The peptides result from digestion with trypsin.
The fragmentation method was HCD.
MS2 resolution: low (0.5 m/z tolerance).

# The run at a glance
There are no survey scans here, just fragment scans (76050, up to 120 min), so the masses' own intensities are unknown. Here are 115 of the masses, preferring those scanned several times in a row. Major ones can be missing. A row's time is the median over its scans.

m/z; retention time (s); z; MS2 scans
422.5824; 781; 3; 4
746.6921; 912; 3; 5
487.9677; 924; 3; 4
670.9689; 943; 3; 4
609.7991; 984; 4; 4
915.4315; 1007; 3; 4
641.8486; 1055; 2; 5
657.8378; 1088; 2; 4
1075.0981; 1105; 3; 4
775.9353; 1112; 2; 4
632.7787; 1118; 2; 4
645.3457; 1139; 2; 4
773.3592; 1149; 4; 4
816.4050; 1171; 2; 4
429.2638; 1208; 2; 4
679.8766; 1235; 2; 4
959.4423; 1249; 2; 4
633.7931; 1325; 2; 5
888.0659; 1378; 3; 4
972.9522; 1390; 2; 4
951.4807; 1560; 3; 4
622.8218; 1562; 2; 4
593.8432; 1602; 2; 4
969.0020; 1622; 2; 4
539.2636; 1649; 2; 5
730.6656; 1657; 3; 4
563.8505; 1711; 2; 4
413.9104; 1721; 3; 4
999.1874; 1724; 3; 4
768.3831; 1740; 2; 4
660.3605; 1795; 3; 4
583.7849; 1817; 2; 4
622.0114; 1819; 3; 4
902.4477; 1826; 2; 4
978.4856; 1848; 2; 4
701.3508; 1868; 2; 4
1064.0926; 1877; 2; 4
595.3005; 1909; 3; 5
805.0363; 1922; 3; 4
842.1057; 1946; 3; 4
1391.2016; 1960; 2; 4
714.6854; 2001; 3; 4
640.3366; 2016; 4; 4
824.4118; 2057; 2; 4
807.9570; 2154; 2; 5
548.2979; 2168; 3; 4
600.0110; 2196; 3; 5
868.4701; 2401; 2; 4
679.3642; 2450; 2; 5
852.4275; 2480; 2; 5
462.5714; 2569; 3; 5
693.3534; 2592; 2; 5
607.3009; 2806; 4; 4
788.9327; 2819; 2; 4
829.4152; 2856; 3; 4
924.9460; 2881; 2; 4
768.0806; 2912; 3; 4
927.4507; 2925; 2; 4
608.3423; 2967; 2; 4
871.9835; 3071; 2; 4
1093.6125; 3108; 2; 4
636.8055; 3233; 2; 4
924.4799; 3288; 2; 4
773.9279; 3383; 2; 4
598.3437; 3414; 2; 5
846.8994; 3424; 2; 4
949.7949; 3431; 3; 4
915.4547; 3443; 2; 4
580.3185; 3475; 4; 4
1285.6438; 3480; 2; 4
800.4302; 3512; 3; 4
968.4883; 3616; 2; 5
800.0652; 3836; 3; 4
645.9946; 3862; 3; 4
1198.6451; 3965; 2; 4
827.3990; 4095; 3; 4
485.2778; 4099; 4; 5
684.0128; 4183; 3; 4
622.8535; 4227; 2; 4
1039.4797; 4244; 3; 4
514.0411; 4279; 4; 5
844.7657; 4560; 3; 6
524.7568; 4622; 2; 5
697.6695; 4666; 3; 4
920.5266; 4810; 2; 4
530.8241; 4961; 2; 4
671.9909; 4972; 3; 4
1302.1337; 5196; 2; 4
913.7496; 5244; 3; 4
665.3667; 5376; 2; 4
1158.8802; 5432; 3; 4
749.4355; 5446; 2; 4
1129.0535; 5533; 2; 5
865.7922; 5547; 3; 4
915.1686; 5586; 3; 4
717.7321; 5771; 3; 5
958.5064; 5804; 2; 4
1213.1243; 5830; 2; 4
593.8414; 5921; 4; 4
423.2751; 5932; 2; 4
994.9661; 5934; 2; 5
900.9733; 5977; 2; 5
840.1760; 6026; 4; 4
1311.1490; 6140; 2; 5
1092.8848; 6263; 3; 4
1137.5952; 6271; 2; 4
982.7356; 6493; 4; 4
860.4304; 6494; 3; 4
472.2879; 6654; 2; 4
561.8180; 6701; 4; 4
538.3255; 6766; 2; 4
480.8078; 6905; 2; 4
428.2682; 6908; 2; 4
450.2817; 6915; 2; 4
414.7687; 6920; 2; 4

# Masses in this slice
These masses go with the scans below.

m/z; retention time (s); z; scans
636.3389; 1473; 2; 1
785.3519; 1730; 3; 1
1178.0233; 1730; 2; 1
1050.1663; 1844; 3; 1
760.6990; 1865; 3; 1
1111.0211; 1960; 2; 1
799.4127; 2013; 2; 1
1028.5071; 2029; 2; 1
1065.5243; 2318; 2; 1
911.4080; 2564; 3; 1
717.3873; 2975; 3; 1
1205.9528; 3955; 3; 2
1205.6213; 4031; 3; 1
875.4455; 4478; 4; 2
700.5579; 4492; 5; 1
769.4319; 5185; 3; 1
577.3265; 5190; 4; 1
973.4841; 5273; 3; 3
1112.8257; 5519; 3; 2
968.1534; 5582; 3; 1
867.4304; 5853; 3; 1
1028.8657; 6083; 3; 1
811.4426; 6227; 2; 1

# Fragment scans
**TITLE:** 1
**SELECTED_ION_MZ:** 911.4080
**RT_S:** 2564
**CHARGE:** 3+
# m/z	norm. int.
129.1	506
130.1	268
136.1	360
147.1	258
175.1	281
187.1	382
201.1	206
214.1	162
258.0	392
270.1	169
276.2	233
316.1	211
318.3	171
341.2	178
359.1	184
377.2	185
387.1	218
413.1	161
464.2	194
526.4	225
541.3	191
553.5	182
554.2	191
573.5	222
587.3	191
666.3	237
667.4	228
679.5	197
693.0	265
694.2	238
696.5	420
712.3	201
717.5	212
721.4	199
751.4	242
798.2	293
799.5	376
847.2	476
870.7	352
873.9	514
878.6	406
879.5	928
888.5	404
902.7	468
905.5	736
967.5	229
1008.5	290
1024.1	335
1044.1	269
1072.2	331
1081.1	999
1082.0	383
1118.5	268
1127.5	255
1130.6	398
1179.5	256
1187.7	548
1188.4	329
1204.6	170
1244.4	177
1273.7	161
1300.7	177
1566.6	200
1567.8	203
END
What each peak is: [(129.1, "y1-H2O"), (147.1, "y1"), (187.1, "b2"), (258.0, "b3"), (276.2, "y2"), (341.2, "b4-H2O"), (359.1, "b4"), (377.2, "y3"), (464.2, "y4"), (554.2, "b6-H2O"), (712.3, "y12^2+"), (873.9, "y14^2+"), (905.5, "precursor-H2O^3+"), (1024.1, "y16^2+"), (1081.1, "y17^2+"), (1130.6, "y18^2+"), (1187.7, "y19^2+"), (1273.7, "y21^2+")]
Likeliest peptide: ADATNVNNWHWTERDASNWSTEK
Estimated confidence: 0.99

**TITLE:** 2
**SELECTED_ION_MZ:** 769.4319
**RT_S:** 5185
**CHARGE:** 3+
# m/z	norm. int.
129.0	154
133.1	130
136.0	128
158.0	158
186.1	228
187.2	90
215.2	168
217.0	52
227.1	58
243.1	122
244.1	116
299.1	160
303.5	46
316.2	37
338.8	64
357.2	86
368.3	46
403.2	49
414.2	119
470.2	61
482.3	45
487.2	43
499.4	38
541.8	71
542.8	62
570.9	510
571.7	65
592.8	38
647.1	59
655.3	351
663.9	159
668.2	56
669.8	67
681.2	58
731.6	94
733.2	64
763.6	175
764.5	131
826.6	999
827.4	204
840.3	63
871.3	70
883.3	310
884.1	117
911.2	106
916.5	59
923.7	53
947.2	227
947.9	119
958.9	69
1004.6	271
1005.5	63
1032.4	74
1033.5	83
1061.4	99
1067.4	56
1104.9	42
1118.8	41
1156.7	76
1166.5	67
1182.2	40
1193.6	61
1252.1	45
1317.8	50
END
What each peak is: [(158.0, "a2 or y1-NH3"), (186.1, "b2"), (299.1, "b3"), (357.2, "y3-NH3"), (414.2, "b4"), (470.2, "y4-NH3"), (487.2, "y4"), (570.9, "y10^2+"), (655.3, "b6"), (663.9, "y12^2+"), (731.6, "y20^3+"), (763.6, "precursor-H2O^3+"), (826.6, "y15^2+"), (871.3, "y8"), (883.3, "y16^2+"), (947.2, "y17^2+"), (1004.6, "y18^2+"), (1033.5, "b10-H2O"), (1061.4, "y19^2+"), (1166.5, "b11")]
Likeliest peptide: NALDKIPLDADLRAAIELAQR
Estimated confidence: 0.99

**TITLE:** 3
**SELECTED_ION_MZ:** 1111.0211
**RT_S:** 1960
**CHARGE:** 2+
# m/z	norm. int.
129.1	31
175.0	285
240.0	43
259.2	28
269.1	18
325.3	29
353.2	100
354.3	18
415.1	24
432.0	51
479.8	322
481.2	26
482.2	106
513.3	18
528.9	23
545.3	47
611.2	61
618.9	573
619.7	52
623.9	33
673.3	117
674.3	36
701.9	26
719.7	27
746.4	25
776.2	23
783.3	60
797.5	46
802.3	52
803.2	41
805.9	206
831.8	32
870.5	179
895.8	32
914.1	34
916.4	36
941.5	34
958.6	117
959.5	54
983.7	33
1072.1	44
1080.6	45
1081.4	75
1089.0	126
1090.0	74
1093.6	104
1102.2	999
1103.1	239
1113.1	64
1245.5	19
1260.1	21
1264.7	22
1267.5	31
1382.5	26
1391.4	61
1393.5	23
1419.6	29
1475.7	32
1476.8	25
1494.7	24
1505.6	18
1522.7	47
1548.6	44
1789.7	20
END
What each peak is: [(175.0, "y1"), (240.0, "b2"), (325.3, "a3"), (353.2, "b3"), (354.3, "b3 iso1"), (415.1, "y3-NH3"), (432.0, "y3"), (482.2, "b4"), (545.3, "y4"), (611.2, "b5"), (618.9, "y9^2+"), (673.3, "y5"), (674.3, "y5 iso1"), (719.7, "y11^2+"), (783.3, "b7"), (802.3, "y6"), (805.9, "y13^2+"), (870.5, "b8 or y14^2+"), (941.5, "y7-NH3"), (958.6, "y7"), (959.5, "y7 iso1"), (1102.2, "precursor-H2O^2+"), (1245.5, "b11-H2O"), (1391.4, "a12"), (1419.6, "b12"), (1522.7, "y12-NH3"), (1548.6, "b13"), (1789.7, "b15")]
Likeliest peptide: (pyro)-QQIEEATSDYDREKLQER
Estimated confidence: 0.99

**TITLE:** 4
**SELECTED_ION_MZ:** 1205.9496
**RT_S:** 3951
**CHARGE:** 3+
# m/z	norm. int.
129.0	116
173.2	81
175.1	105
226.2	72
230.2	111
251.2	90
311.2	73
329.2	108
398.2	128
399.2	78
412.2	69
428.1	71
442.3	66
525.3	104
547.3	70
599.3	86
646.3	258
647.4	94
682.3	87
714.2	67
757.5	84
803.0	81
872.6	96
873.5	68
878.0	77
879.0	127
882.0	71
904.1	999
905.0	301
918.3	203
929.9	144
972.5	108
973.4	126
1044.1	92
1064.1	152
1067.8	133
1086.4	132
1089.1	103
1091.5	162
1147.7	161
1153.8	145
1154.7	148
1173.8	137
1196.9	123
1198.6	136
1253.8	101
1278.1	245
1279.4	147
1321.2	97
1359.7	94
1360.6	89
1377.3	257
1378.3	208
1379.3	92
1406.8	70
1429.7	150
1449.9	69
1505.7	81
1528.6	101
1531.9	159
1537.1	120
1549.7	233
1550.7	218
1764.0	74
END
What each peak is: [(173.2, "a2"), (175.1, "y1"), (230.2, "a3"), (251.2, "y5^2+"), (525.3, "b6-H2O"), (714.2, "y14^2+"), (757.5, "y15^2+ or y7-NH3"), (904.1, "y18^2+"), (972.5, "y9"), (1091.5, "b12-H2O"), (1406.8, "y28^2+"), (1537.1, "y31^2+")]
Likeliest peptide: TVGTALSSSGM(ox)TSIATN(deam)NVPPVSSAAPKPTSWAAIAR
Estimated confidence: 0.15
Runners-up: TVGTALSSSGM(ox)TSIATNN(deam)VPPVSSAAPKPTSWAAIAR (0.15)
The peaks do not settle the modification site.

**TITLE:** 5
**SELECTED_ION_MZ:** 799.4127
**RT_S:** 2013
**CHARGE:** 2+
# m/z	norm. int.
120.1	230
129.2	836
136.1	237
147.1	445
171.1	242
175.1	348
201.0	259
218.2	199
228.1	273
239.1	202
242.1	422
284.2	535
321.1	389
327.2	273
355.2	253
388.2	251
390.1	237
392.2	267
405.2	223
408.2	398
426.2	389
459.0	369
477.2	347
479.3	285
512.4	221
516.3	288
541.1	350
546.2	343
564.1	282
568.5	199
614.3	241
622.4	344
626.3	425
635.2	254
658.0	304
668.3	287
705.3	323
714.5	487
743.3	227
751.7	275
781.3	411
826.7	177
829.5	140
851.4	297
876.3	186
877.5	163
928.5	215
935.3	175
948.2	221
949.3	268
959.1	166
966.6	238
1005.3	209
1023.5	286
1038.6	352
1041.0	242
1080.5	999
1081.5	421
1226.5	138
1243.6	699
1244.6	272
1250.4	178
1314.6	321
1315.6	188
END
What each peak is: [(129.2, "y1-H2O"), (136.1, "Imm-Y"), (147.1, "y1"), (171.1, "b2"), (242.1, "y2-H2O"), (284.2, "b3"), (327.2, "a4"), (355.2, "b4"), (388.2, "y3"), (426.2, "y7^2+"), (512.4, "y9^2+"), (516.3, "y4"), (541.1, "y10^2+"), (614.3, "b7-H2O or y5-NH3"), (622.4, "y11^2+"), (658.0, "y12^2+"), (714.5, "y13^2+"), (743.3, "y14^2+"), (851.4, "y7"), (966.6, "y8"), (1023.5, "y9"), (1080.5, "y10"), (1081.5, "y10 iso1"), (1243.6, "y11"), (1244.6, "y11 iso1"), (1314.6, "y12"), (1315.6, "y12 iso1")]
Likeliest peptide: LGLAYGGDGYDKQLK
Estimated confidence: 0.99

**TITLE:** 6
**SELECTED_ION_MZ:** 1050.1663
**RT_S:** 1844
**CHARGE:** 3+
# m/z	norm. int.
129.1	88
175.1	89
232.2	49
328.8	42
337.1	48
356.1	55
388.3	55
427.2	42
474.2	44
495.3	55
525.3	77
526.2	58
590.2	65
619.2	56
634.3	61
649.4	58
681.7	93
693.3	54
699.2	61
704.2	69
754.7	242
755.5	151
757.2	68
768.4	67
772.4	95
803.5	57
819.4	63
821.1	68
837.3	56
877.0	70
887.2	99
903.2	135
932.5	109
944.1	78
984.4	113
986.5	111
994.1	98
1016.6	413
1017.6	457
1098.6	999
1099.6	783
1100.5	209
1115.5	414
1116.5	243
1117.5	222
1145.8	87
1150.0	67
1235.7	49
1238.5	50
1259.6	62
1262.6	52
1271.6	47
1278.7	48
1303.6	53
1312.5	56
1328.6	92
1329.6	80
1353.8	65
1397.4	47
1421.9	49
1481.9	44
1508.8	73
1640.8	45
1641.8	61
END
What each peak is: none made
Likeliest peptide: none found

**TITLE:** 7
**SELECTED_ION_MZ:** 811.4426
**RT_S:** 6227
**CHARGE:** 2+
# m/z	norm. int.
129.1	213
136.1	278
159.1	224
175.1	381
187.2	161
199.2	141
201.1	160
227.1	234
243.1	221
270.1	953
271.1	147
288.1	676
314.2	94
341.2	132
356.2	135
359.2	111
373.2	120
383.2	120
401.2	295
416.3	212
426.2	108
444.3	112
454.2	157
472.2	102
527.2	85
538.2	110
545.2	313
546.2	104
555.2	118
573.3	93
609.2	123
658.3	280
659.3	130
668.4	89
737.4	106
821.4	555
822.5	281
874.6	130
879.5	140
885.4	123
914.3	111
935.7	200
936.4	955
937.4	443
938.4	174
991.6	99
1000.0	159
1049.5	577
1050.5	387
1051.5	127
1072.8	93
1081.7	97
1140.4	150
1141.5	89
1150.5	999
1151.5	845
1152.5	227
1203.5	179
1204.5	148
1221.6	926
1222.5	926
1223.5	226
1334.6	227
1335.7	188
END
What each peak is: [(136.1, "Imm-Y"), (175.1, "y1 or b2"), (270.1, "b3-H2O or y2-H2O"), (288.1, "b3 or y2"), (373.2, "a4"), (383.2, "b4-H2O"), (401.2, "b4"), (416.3, "y3"), (444.3, "a5"), (454.2, "b5-H2O"), (472.2, "b5"), (527.2, "y4-H2O"), (545.2, "y4"), (546.2, "y4 iso1"), (555.2, "b6-H2O"), (573.3, "b6"), (658.3, "y5"), (659.3, "y5 iso1"), (668.4, "b7-H2O"), (821.4, "y6"), (822.5, "y6 iso1"), (936.4, "y7"), (937.4, "y7 iso1"), (1049.5, "y8"), (1050.5, "y8 iso1"), (1150.5, "y9"), (1151.5, "y9 iso1"), (1221.6, "y10"), (1334.6, "b12 or y11")]
Likeliest peptide: SSLLATLDYLEQLR
Estimated confidence: 0.99

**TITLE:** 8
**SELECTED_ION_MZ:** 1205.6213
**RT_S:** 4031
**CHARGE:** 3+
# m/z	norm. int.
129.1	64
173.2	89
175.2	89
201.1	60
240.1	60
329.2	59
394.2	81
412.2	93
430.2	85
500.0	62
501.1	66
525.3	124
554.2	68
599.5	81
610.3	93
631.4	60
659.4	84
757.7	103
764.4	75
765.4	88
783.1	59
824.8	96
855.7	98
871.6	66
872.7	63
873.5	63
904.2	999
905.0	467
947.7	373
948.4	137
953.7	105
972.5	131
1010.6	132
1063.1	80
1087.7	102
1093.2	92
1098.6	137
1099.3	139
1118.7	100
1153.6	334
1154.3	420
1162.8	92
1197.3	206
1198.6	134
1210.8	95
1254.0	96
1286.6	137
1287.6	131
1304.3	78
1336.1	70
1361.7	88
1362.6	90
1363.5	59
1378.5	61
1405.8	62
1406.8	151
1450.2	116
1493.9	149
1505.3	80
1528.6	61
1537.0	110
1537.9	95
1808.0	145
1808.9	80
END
What each peak is: [(173.2, "a2"), (175.2, "y1"), (201.1, "b2"), (240.1, "b3-H2O"), (412.2, "b5-H2O or y4-H2O"), (430.2, "b5 or y4"), (501.1, "y5"), (525.3, "b6-H2O"), (599.5, "y11^2+"), (757.7, "y15^2+"), (855.7, "b18^2+ or y17^2+"), (904.2, "y18^2+"), (953.7, "y19^2+ or b20^2+"), (972.5, "y9"), (1010.6, "y20^2+"), (1153.6, "y23^2+"), (1254.0, "y25^2+"), (1304.3, "y26^2+"), (1361.7, "b29-H2O^2+"), (1362.6, "b15-H2O"), (1363.5, "b15-H2O iso1"), (1450.2, "y29^2+"), (1537.0, "y31^2+")]
Likeliest peptide: TVGTALSSSGM(ox)TSIATNNVPPVSSAAPKPTSWAAIAR
Estimated confidence: 0.90

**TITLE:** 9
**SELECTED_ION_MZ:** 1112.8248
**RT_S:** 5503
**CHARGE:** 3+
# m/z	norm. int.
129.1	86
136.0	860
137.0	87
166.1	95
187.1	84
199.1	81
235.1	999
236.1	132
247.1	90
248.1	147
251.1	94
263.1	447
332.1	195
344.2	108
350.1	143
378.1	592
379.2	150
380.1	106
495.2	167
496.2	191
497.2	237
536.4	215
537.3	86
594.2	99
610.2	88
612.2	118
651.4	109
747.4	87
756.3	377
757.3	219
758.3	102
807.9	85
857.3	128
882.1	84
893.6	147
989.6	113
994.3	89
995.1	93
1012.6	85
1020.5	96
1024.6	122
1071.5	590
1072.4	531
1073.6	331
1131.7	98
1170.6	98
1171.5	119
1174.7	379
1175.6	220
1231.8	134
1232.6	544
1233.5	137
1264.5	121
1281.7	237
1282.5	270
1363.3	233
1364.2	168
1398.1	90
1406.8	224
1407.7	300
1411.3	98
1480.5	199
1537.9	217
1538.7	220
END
What each peak is: [(129.1, "y1-H2O"), (136.0, "Imm-Y"), (235.1, "a2"), (248.1, "y2"), (263.1, "b2"), (350.1, "a3"), (378.1, "b3"), (379.2, "b3 iso1"), (496.2, "y4"), (497.2, "a4"), (594.2, "b5-H2O"), (612.2, "b5"), (756.3, "y6"), (857.3, "y7"), (893.6, "y14^2+"), (989.6, "b8"), (1020.5, "y8"), (1024.6, "y16^2+"), (1174.7, "y19^2+"), (1264.5, "y10"), (1281.7, "y21^2+"), (1363.3, "y22^2+"), (1406.8, "y23^2+"), (1480.5, "y24^2+"), (1537.9, "y25^2+")]
Likeliest peptide: YVDFSYVDGNEYVFMDKEDYTPYTFTK
Estimated confidence: 0.99

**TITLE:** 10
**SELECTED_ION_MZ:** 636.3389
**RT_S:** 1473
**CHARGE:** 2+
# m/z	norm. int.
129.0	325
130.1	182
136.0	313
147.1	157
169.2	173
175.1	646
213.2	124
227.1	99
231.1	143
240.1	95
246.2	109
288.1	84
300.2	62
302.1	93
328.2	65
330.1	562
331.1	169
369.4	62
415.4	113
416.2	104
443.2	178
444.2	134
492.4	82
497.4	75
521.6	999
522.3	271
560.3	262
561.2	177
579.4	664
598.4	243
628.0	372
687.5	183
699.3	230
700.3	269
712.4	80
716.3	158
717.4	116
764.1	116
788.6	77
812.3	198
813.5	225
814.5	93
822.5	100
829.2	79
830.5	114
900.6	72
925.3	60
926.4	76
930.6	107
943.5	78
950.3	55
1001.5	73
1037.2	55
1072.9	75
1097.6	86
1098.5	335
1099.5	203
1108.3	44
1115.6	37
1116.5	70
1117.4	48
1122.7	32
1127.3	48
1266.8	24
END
What each peak is: [(175.1, "y1"), (231.1, "b2"), (302.1, "a3"), (330.1, "b3"), (415.4, "y7^2+"), (443.2, "b4"), (521.6, "y9^2+"), (560.3, "y4"), (699.3, "y6-NH3"), (712.4, "b7"), (716.3, "y6"), (812.3, "y7-NH3"), (1097.6, "b10")]
Likeliest peptide: DDVIIGVNRDR
Estimated confidence: 0.85

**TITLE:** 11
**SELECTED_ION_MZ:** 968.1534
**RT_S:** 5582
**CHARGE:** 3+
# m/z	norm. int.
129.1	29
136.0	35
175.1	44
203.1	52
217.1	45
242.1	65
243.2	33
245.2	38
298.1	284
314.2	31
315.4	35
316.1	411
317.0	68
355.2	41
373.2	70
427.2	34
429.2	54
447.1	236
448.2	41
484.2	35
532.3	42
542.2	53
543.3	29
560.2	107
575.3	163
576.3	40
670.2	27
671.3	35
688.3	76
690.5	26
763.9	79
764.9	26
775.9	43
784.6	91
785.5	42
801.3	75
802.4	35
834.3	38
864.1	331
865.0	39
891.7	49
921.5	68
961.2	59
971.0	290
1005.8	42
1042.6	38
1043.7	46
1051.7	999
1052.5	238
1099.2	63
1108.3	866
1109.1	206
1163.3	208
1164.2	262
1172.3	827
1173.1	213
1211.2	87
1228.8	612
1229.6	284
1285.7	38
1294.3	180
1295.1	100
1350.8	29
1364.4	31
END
What each peak is: [(136.0, "Imm-Y"), (175.1, "y1"), (203.1, "b2"), (298.1, "b3-H2O"), (316.1, "b3"), (429.2, "b4-H2O"), (447.1, "b4"), (448.2, "b4 iso1"), (532.3, "a5"), (542.2, "b5-H2O"), (560.2, "b5"), (575.3, "y5"), (576.3, "y5 iso1"), (670.2, "b6-H2O"), (671.3, "b6-NH3"), (688.3, "b6"), (763.9, "y13^2+"), (801.3, "b7"), (802.4, "b7 iso1"), (864.1, "y15^2+"), (921.5, "y16^2+"), (1051.7, "y18^2+"), (1108.3, "y19^2+"), (1172.3, "y20^2+"), (1228.8, "y21^2+"), (1294.3, "y22^2+"), (1350.8, "y23^2+")]
Likeliest peptide: DSLMLQLYPDAELRESHTIDVLMGR
Estimated confidence: 0.99

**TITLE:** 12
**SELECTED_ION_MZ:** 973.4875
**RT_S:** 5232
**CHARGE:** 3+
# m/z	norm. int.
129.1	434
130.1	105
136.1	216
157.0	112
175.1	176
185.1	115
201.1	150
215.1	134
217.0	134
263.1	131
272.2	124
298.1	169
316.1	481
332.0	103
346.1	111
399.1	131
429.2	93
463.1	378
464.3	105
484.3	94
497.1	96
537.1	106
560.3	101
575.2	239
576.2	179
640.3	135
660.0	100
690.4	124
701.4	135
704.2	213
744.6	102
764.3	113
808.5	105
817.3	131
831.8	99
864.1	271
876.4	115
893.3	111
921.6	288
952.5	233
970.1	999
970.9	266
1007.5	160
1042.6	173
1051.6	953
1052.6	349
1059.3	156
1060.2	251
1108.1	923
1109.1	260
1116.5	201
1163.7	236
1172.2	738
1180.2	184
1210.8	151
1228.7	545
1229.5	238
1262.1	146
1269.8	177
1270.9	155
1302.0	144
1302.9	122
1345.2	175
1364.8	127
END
Relative to scan 11, this peptide measures about 16.00 Da heavier. The peaks in common include that scan's y5, y13^2+, y15^2+, y16^2+, y18^2+, y19^2+, y20^2+ and y21^2+. Shifted by that mass, divided by the ion's charge: that scan's b4 to 463.1, b6 to 704.2, b7 to 817.3, y22^2+ to 1302.0.
What each peak is: [(136.1, "Imm-Y"), (157.0, "y1-H2O"), (175.1, "y1"), (298.1, "b3-H2O"), (316.1, "b3"), (346.1, "y3-NH3 or y6^2+"), (463.1, "b4"), (575.2, "y5"), (701.4, "y18^3+"), (704.2, "b6"), (764.3, "y13^2+"), (817.3, "b7"), (831.8, "b14^2+"), (864.1, "y15^2+"), (921.6, "y16^2+"), (970.1, "y17^2+"), (1042.6, "y18-H2O^2+"), (1051.6, "y18^2+"), (1059.3, "b9-H2O"), (1108.1, "y19^2+"), (1172.2, "y20^2+"), (1228.7, "y21^2+"), (1269.8, "b22-H2O^2+"), (1302.0, "y22^2+")]
Likeliest peptide: DSLM(ox)LQLYPDAELRESHTIDVLMGR
Estimated confidence: 0.99

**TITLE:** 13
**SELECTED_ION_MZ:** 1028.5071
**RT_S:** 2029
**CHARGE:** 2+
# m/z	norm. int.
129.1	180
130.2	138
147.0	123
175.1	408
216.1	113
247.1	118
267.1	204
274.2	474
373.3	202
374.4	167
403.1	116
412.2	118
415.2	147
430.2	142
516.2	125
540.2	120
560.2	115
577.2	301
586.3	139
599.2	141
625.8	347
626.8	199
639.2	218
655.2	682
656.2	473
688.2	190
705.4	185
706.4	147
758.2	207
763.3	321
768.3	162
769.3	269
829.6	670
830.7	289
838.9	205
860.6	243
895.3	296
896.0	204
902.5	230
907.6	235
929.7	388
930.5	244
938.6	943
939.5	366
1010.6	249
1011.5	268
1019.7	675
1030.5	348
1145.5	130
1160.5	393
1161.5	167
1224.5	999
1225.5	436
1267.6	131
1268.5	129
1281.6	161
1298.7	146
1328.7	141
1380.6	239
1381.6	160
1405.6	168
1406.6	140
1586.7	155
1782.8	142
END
What each peak is: [(175.1, "y1"), (267.1, "b2"), (274.2, "y2"), (403.1, "y3"), (516.2, "y4"), (577.2, "b6-H2O"), (758.2, "b7"), (838.9, "y15^2+"), (1011.5, "y8-H2O"), (1019.7, "precursor-H2O^2+"), (1281.6, "y11-NH3"), (1298.7, "y11"), (1782.8, "b16")]
Likeliest peptide: HEIGSAYPGDEVREIEVR
Estimated confidence: 0.90

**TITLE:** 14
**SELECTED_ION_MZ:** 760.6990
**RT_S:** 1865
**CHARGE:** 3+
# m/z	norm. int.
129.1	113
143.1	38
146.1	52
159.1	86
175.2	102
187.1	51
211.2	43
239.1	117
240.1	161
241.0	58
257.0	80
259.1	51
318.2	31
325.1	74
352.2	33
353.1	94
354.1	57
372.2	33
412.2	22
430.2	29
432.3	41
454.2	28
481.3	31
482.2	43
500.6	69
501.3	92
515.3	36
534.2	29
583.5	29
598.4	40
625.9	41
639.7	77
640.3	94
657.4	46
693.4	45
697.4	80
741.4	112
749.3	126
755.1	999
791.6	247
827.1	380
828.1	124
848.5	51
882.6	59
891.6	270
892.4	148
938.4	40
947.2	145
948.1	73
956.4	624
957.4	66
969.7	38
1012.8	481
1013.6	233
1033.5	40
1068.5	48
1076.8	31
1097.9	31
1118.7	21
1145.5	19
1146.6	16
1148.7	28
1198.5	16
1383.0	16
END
What each peak is: [(129.1, "b2^2+"), (175.2, "y1"), (239.1, "b2-H2O"), (240.1, "b2-NH3"), (257.0, "b2"), (352.2, "b3-H2O"), (353.1, "b3-NH3"), (432.3, "y3"), (481.3, "b4-H2O"), (482.2, "b4-NH3"), (583.5, "b10^2+"), (640.3, "y9^2+"), (697.4, "y10^2+ or y5-H2O"), (755.1, "precursor-H2O^3+"), (791.6, "y12^2+"), (827.1, "y13^2+"), (891.6, "y14^2+"), (947.2, "y15-H2O^2+"), (956.4, "y15^2+"), (1012.8, "y16^2+"), (1076.8, "y17^2+")]
Likeliest peptide: QQIEEATSDYDREK(ac)LQER
Estimated confidence: 0.85

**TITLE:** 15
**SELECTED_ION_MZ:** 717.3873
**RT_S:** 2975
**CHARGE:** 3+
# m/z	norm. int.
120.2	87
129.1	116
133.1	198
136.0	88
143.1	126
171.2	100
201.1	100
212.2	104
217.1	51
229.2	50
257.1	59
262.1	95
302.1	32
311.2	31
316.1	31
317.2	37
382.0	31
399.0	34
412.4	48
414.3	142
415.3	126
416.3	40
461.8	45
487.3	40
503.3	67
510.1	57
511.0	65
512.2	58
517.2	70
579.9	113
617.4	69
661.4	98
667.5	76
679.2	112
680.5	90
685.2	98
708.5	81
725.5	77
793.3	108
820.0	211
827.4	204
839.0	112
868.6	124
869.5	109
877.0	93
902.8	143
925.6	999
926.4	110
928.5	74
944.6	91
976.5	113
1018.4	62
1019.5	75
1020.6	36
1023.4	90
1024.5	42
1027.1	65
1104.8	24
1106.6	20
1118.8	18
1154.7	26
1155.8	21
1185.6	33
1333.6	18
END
What each peak is: none made
Likeliest peptide: none found

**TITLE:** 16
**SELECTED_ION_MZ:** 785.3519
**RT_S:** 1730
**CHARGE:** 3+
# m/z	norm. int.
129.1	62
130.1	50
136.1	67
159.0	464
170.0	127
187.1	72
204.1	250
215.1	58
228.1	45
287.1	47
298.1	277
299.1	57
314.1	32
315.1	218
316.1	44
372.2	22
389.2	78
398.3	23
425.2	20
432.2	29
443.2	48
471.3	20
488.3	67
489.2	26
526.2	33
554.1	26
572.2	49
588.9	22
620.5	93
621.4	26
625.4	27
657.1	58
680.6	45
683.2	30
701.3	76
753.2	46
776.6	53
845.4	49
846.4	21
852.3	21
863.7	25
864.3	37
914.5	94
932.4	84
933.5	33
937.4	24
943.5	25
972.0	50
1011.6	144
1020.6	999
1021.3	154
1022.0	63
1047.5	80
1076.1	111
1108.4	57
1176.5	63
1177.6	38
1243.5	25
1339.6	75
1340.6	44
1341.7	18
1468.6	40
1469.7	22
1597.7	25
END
What each peak is: [(129.1, "y1-H2O"), (136.1, "Imm-Y"), (159.0, "Imm-W"), (287.1, "a2"), (298.1, "b2-NH3"), (315.1, "b2"), (372.2, "y3-NH3"), (389.2, "y3"), (471.3, "y4-NH3"), (488.3, "y4"), (489.2, "y4 iso1"), (588.9, "y11^2+"), (701.3, "y6"), (845.4, "y8"), (846.4, "y8 iso1"), (914.5, "y16^2+"), (932.4, "y9"), (933.5, "y9 iso1"), (972.0, "y17^2+"), (1011.6, "y18-H2O^2+"), (1020.6, "y18^2+"), (1047.5, "y10"), (1076.1, "y19-NH3^2+"), (1176.5, "y11"), (1177.6, "y11 iso1"), (1339.6, "y12"), (1340.6, "y12 iso1"), (1468.6, "y13"), (1469.7, "y13 iso1"), (1597.7, "y14")]
Likeliest peptide: WQPDTEEEYEDSSGNVVNKK
Estimated confidence: 0.99

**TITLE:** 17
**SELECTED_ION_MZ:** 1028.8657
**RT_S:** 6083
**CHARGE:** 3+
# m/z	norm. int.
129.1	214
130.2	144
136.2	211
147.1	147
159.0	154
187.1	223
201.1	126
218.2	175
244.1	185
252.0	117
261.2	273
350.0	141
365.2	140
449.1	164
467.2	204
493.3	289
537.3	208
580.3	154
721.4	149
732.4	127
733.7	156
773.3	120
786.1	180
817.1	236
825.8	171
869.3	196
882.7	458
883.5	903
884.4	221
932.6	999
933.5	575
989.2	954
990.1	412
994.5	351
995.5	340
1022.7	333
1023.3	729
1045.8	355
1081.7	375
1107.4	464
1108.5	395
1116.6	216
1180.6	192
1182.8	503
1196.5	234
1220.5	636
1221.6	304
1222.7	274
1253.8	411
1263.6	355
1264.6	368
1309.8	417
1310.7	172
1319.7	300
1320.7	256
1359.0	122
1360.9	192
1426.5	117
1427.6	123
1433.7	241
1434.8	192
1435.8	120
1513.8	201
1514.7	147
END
What each peak is: [(129.1, "y1-H2O"), (136.2, "Imm-Y"), (147.1, "y1"), (201.1, "y2-NH3"), (218.2, "y2"), (261.2, "b2"), (365.2, "y3"), (493.3, "y4"), (721.4, "y6"), (786.1, "y14^2+"), (817.1, "b13-H2O^2+"), (825.8, "b13^2+"), (882.7, "b14^2+"), (932.6, "b15^2+"), (989.2, "b16^2+"), (994.5, "y9"), (1022.7, "precursor-H2O^3+"), (1045.8, "b17^2+"), (1081.7, "y19^2+"), (1107.4, "y10"), (1108.5, "y10 iso1"), (1220.5, "y11"), (1221.6, "y11 iso1"), (1263.6, "b10"), (1319.7, "y12"), (1320.7, "y12 iso1"), (1433.7, "y13 or b24^2+"), (1513.8, "b12"), (1514.7, "b12 iso1")]
Likeliest peptide: IFDRYLNLLDYSHNVLLASDVEQFAK as its M+1 isotope
Estimated confidence: 0.75
Runners-up: IFDRYLN(deam)LLDYSHNVLLASDVEQFAK (0.05)

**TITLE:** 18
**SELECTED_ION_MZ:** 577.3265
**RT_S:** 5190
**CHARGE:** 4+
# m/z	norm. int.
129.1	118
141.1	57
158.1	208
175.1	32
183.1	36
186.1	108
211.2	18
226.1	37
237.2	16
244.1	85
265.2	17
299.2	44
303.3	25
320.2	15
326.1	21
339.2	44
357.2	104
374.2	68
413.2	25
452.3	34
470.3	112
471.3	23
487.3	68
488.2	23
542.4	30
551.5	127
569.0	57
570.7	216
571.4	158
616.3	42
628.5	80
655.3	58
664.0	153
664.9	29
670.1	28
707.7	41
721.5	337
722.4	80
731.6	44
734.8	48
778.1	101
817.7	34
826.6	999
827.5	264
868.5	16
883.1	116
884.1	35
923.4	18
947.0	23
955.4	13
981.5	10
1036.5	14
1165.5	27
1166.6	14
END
Same neutral mass as scan 2, in a different charge state and at about the same time. Shared peaks include that scan's b6, b11, y4, y10^2+, y12^2+, y15^2+, y16^2+ and y17^2+.
What each peak is: [(158.1, "a2 or y1-NH3"), (175.1, "y1"), (186.1, "b2"), (244.1, "y4^2+"), (299.2, "b3"), (303.3, "y2"), (357.2, "y3-NH3"), (374.2, "y3"), (470.3, "y4-NH3"), (471.3, "y4-NH3 iso1"), (487.3, "y4"), (488.2, "y4 iso1"), (542.4, "b5"), (551.5, "y15^3+"), (570.7, "y10^2+"), (616.3, "y5"), (628.5, "y11^2+"), (655.3, "b6"), (664.0, "y12^2+"), (670.1, "y18^3+"), (707.7, "y19^3+"), (721.5, "y13^2+"), (778.1, "y14^2+"), (826.6, "y15^2+"), (883.1, "y16^2+"), (947.0, "y17^2+"), (1166.6, "b11")]
Likeliest peptide: NALDKIPLDADLRAAIELAQR
Estimated confidence: 0.99

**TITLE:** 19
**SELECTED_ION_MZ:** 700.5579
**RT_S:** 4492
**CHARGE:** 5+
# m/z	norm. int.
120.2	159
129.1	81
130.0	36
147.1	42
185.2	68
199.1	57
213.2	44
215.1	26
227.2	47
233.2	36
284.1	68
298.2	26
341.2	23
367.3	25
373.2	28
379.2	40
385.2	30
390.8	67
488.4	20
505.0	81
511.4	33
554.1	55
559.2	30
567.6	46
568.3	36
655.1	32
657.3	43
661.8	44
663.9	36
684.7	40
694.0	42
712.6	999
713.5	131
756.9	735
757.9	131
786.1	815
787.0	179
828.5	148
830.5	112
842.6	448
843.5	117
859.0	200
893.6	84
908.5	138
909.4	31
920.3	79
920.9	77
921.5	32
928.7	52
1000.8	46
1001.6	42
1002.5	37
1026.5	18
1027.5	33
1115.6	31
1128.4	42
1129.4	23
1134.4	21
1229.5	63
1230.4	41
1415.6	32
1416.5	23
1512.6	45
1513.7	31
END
What each peak is: [(120.2, "Imm-F"), (129.1, "y1-H2O"), (147.1, "y1"), (341.2, "b3"), (379.2, "y3"), (390.8, "b7^2+"), (511.4, "b9^2+"), (568.3, "b5"), (655.1, "b12^2+"), (712.6, "b13^2+"), (756.9, "y13^2+"), (786.1, "b14^2+"), (830.5, "y14^2+"), (842.6, "b15^2+"), (859.0, "y15^2+"), (893.6, "b8"), (908.5, "y16^2+"), (1027.5, "y8"), (1128.4, "y9"), (1129.4, "y9 iso1"), (1229.5, "y10"), (1230.4, "y10 iso1"), (1415.6, "y12"), (1416.5, "y12 iso1"), (1512.6, "y13"), (1513.7, "y13 iso1")]
Likeliest peptide: LRAARPDIQISSDFIVGFPGETTEDFEKTMK
Estimated confidence: 0.99

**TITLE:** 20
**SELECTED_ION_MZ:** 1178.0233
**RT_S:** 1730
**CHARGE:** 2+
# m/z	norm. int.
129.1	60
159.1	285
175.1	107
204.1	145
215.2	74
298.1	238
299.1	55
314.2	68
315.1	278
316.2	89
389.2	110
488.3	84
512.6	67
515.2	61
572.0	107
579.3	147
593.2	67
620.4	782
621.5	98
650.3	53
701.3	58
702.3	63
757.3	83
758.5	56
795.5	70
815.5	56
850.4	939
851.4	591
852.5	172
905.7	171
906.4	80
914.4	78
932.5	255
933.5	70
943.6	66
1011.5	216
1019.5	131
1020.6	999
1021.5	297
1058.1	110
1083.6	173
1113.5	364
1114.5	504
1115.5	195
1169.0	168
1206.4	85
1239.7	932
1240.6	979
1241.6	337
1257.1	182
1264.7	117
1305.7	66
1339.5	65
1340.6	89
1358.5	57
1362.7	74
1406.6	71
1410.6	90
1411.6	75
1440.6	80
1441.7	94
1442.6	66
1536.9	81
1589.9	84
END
What each peak is: [(129.1, "y1-H2O"), (298.1, "b2-NH3"), (315.1, "b2"), (389.2, "y3"), (488.3, "y4"), (515.2, "y10-H2O^2+"), (701.3, "y6"), (757.3, "b6"), (905.7, "y16-H2O^2+"), (932.5, "y9"), (933.5, "y9 iso1"), (1011.5, "y18-H2O^2+"), (1020.6, "y18^2+"), (1339.5, "y12")]
Likeliest peptide: WQPDTEEEYEDSSGNVVNKK as its M+1 isotope
Estimated confidence: 0.65

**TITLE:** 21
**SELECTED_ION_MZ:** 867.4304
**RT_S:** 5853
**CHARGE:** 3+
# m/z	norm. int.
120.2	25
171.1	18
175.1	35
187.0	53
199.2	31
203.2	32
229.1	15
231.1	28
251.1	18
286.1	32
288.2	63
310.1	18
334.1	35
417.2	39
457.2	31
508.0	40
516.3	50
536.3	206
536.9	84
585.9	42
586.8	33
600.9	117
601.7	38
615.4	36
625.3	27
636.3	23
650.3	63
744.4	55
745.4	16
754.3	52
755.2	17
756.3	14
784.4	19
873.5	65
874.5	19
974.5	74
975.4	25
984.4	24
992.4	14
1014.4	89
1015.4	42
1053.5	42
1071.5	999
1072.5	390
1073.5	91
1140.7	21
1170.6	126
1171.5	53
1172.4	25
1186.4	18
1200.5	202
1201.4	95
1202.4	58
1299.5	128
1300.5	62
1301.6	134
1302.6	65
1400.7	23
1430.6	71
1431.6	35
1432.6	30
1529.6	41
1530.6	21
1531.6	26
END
What each peak is: [(175.1, "y1"), (251.1, "b2"), (288.2, "y2"), (417.2, "y3"), (516.3, "y4"), (536.3, "b9^2+ or y9^2+"), (585.9, "y10^2+"), (600.9, "b10^2+"), (615.4, "y5"), (625.3, "b5"), (650.3, "b11^2+"), (744.4, "y6"), (745.4, "y6 iso1"), (754.3, "b6"), (755.2, "b6 iso1"), (873.5, "y7"), (874.5, "y7 iso1"), (974.5, "y8"), (975.4, "y8 iso1"), (984.4, "b17-H2O^2+"), (1014.4, "b8"), (1015.4, "b8 iso1"), (1071.5, "y9"), (1072.5, "y9 iso1"), (1170.6, "y10"), (1171.5, "y10 iso1"), (1200.5, "b10"), (1201.4, "b10 iso1"), (1299.5, "b11"), (1300.5, "b11 iso1"), (1301.6, "y11"), (1302.6, "y11 iso1"), (1400.7, "y12"), (1430.6, "b12"), (1431.6, "b12 iso1")]
Likeliest peptide: LHNMEELFGEVMVPTEEVVEIR
Estimated confidence: 0.99

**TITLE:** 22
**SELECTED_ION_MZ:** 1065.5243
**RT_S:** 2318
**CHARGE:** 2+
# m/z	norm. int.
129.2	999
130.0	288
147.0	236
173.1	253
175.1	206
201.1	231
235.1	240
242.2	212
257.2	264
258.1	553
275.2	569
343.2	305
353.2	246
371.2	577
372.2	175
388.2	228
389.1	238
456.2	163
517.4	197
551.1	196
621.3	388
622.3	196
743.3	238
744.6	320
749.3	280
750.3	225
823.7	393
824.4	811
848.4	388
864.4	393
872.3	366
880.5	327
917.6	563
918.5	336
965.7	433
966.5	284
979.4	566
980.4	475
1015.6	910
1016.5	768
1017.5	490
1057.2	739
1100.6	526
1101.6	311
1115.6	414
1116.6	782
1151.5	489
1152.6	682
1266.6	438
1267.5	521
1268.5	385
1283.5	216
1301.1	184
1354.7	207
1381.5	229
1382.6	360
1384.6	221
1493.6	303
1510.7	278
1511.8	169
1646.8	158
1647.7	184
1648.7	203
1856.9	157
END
What each peak is: [(129.2, "y1-H2O"), (147.0, "y1"), (173.1, "a2"), (201.1, "b2"), (257.2, "y2-H2O"), (258.1, "b3"), (275.2, "y2"), (343.2, "a4"), (353.2, "b4-H2O"), (371.2, "b4"), (372.2, "b4 iso1"), (388.2, "y3"), (456.2, "a5"), (517.4, "y4"), (621.3, "b6"), (622.3, "b6 iso1"), (743.3, "b14^2+"), (749.3, "b7"), (848.4, "y7"), (864.4, "b8"), (880.5, "y15^2+"), (965.7, "y17^2+"), (979.4, "b9"), (1151.5, "y10"), (1266.6, "y11"), (1381.5, "y12"), (1646.8, "y14"), (1647.7, "y14 iso1")]
Likeliest peptide: SIGLIHQDN(deam)STDAMEEIKK
Estimated confidence: 0.99

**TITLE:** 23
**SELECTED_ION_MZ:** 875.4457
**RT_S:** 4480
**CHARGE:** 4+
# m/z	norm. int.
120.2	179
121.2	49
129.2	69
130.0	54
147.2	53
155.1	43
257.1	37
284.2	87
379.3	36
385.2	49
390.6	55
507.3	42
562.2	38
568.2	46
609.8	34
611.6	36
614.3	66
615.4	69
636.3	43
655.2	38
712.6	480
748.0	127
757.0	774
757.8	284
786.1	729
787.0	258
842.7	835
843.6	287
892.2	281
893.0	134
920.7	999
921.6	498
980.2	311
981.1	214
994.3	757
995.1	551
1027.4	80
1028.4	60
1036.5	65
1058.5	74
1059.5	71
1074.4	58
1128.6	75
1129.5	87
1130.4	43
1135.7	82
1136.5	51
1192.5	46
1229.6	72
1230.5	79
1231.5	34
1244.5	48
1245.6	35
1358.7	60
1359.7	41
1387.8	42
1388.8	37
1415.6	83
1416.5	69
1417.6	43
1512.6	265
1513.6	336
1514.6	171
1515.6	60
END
Same neutral mass as scan 19, at another charge and at about the same time. Recurring here: scan 19's y1, y3, y8, y9, y10, y12, y13 and y13^2+.
What each peak is: [(120.2, "Imm-F"), (129.2, "y1-H2O"), (147.2, "y1"), (379.3, "y3"), (390.6, "b7^2+"), (507.3, "y4"), (615.4, "y10^2+"), (636.3, "y5"), (712.6, "b13^2+"), (757.0, "y13^2+"), (786.1, "b14^2+"), (842.7, "b15^2+"), (892.2, "b16^2+"), (920.7, "b17^2+"), (994.3, "b18^2+"), (1027.4, "y8"), (1028.4, "y8 iso1"), (1128.6, "y9"), (1129.5, "y30^3+"), (1135.7, "b21^2+"), (1229.6, "y10"), (1230.5, "y22-H2O^2+"), (1415.6, "y12"), (1416.5, "y12 iso1"), (1512.6, "y13")]
Likeliest peptide: LRAARPDIQISSDFIVGFPGETTEDFEKTMK
Estimated confidence: 0.99

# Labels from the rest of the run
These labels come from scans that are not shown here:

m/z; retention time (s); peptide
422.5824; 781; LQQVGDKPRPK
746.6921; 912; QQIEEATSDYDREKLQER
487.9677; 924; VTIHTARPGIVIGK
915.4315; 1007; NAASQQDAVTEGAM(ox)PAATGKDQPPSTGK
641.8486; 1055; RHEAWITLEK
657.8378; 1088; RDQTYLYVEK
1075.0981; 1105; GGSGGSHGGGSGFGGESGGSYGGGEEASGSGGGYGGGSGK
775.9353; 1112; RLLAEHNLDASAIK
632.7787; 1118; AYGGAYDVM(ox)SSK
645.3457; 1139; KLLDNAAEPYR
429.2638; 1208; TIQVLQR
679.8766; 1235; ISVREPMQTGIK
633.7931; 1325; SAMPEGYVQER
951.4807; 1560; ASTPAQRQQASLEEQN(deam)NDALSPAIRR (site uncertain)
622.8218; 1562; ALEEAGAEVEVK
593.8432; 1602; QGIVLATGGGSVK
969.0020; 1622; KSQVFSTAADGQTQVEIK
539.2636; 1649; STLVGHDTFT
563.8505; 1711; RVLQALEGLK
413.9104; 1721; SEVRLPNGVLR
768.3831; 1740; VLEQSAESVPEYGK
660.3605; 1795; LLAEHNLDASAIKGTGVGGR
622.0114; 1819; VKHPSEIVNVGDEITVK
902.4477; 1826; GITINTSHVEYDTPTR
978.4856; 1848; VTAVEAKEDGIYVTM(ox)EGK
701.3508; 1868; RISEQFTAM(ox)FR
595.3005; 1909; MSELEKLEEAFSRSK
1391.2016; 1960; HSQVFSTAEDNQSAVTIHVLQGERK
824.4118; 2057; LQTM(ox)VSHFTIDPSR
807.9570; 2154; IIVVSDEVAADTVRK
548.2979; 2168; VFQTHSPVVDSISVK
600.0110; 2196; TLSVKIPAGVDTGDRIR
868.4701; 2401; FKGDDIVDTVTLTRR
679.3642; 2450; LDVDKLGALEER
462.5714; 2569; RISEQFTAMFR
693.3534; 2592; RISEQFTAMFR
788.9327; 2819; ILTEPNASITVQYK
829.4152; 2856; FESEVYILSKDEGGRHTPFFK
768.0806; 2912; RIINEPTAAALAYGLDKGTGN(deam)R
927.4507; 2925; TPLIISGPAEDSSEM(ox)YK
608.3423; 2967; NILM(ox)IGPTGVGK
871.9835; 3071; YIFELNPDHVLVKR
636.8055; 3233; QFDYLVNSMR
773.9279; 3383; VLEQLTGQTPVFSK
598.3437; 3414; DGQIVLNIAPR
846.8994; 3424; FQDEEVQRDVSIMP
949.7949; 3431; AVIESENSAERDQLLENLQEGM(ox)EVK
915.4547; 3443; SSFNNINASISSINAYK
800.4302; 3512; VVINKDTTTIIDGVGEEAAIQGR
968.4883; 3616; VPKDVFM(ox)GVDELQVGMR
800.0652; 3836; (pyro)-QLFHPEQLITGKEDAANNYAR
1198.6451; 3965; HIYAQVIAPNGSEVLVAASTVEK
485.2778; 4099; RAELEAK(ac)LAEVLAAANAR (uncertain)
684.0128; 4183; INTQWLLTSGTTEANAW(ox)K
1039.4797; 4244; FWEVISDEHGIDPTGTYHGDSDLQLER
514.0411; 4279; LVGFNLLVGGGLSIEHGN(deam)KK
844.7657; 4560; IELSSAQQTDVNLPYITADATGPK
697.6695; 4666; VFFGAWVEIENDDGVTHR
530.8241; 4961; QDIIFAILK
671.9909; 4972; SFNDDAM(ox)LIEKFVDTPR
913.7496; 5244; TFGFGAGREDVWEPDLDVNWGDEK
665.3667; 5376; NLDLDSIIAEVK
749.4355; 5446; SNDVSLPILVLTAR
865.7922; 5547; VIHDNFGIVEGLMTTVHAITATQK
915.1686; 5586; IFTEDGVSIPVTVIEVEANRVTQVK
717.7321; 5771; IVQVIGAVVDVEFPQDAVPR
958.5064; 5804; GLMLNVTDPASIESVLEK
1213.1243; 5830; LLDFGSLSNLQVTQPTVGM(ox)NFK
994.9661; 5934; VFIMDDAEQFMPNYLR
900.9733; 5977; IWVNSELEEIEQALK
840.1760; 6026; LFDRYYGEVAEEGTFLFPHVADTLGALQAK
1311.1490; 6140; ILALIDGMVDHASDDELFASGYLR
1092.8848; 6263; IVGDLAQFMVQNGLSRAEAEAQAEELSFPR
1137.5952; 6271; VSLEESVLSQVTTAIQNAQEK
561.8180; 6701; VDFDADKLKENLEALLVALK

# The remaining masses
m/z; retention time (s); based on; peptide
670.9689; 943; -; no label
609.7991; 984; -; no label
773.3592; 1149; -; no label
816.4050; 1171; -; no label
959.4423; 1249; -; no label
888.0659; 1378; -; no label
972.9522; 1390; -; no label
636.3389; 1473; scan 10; DDVIIGVNRDR
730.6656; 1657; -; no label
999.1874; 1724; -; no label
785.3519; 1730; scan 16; WQPDTEEEYEDSSGNVVNKK
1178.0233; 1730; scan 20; WQPDTEEEYEDSSGNVVNKK as its M+1 isotope (uncertain)
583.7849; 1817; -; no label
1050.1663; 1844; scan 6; no label
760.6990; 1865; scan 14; QQIEEATSDYDREK(ac)LQER
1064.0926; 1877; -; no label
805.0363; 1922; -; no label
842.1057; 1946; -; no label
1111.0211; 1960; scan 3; (pyro)-QQIEEATSDYDREKLQER
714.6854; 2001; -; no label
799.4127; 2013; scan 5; LGLAYGGDGYDKQLK
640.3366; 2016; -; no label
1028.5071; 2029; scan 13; HEIGSAYPGDEVREIEVR
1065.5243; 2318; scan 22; SIGLIHQDN(deam)STDAMEEIKK
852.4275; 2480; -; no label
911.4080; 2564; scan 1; ADATNVNNWHWTERDASNWSTEK
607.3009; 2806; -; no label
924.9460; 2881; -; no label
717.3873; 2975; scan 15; no label
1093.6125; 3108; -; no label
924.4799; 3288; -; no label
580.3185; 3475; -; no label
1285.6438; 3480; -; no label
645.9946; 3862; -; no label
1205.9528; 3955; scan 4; TVGTALSSSGM(ox)TSIATN(deam)NVPPVSSAAPKPTSWAAIAR (only a guess)
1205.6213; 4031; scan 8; TVGTALSSSGM(ox)TSIATNNVPPVSSAAPKPTSWAAIAR
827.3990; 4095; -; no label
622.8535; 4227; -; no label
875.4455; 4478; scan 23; LRAARPDIQISSDFIVGFPGETTEDFEKTMK
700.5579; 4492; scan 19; LRAARPDIQISSDFIVGFPGETTEDFEKTMK
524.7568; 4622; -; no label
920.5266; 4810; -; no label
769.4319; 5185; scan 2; NALDKIPLDADLRAAIELAQR
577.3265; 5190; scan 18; NALDKIPLDADLRAAIELAQR
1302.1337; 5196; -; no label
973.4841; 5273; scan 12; DSLM(ox)LQLYPDAELRESHTIDVLMGR
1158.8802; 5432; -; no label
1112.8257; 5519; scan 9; YVDFSYVDGNEYVFMDKEDYTPYTFTK
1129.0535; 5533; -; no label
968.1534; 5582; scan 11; DSLMLQLYPDAELRESHTIDVLMGR
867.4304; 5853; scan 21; LHNMEELFGEVMVPTEEVVEIR
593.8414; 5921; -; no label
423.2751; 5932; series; likely a PEG-type polymer or detergent, one of a series with steps of C2H4O
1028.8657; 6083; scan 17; IFDRYLNLLDYSHNVLLASDVEQFAK as its M+1 isotope (modification uncertain)
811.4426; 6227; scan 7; SSLLATLDYLEQLR
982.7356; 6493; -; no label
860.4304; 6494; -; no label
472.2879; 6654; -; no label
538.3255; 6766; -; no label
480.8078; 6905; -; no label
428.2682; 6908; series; likely a PEG-type polymer or detergent, one of a series with steps of C2H4O
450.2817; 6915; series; likely a PEG-type polymer or detergent, one of a series with steps of C2H4O
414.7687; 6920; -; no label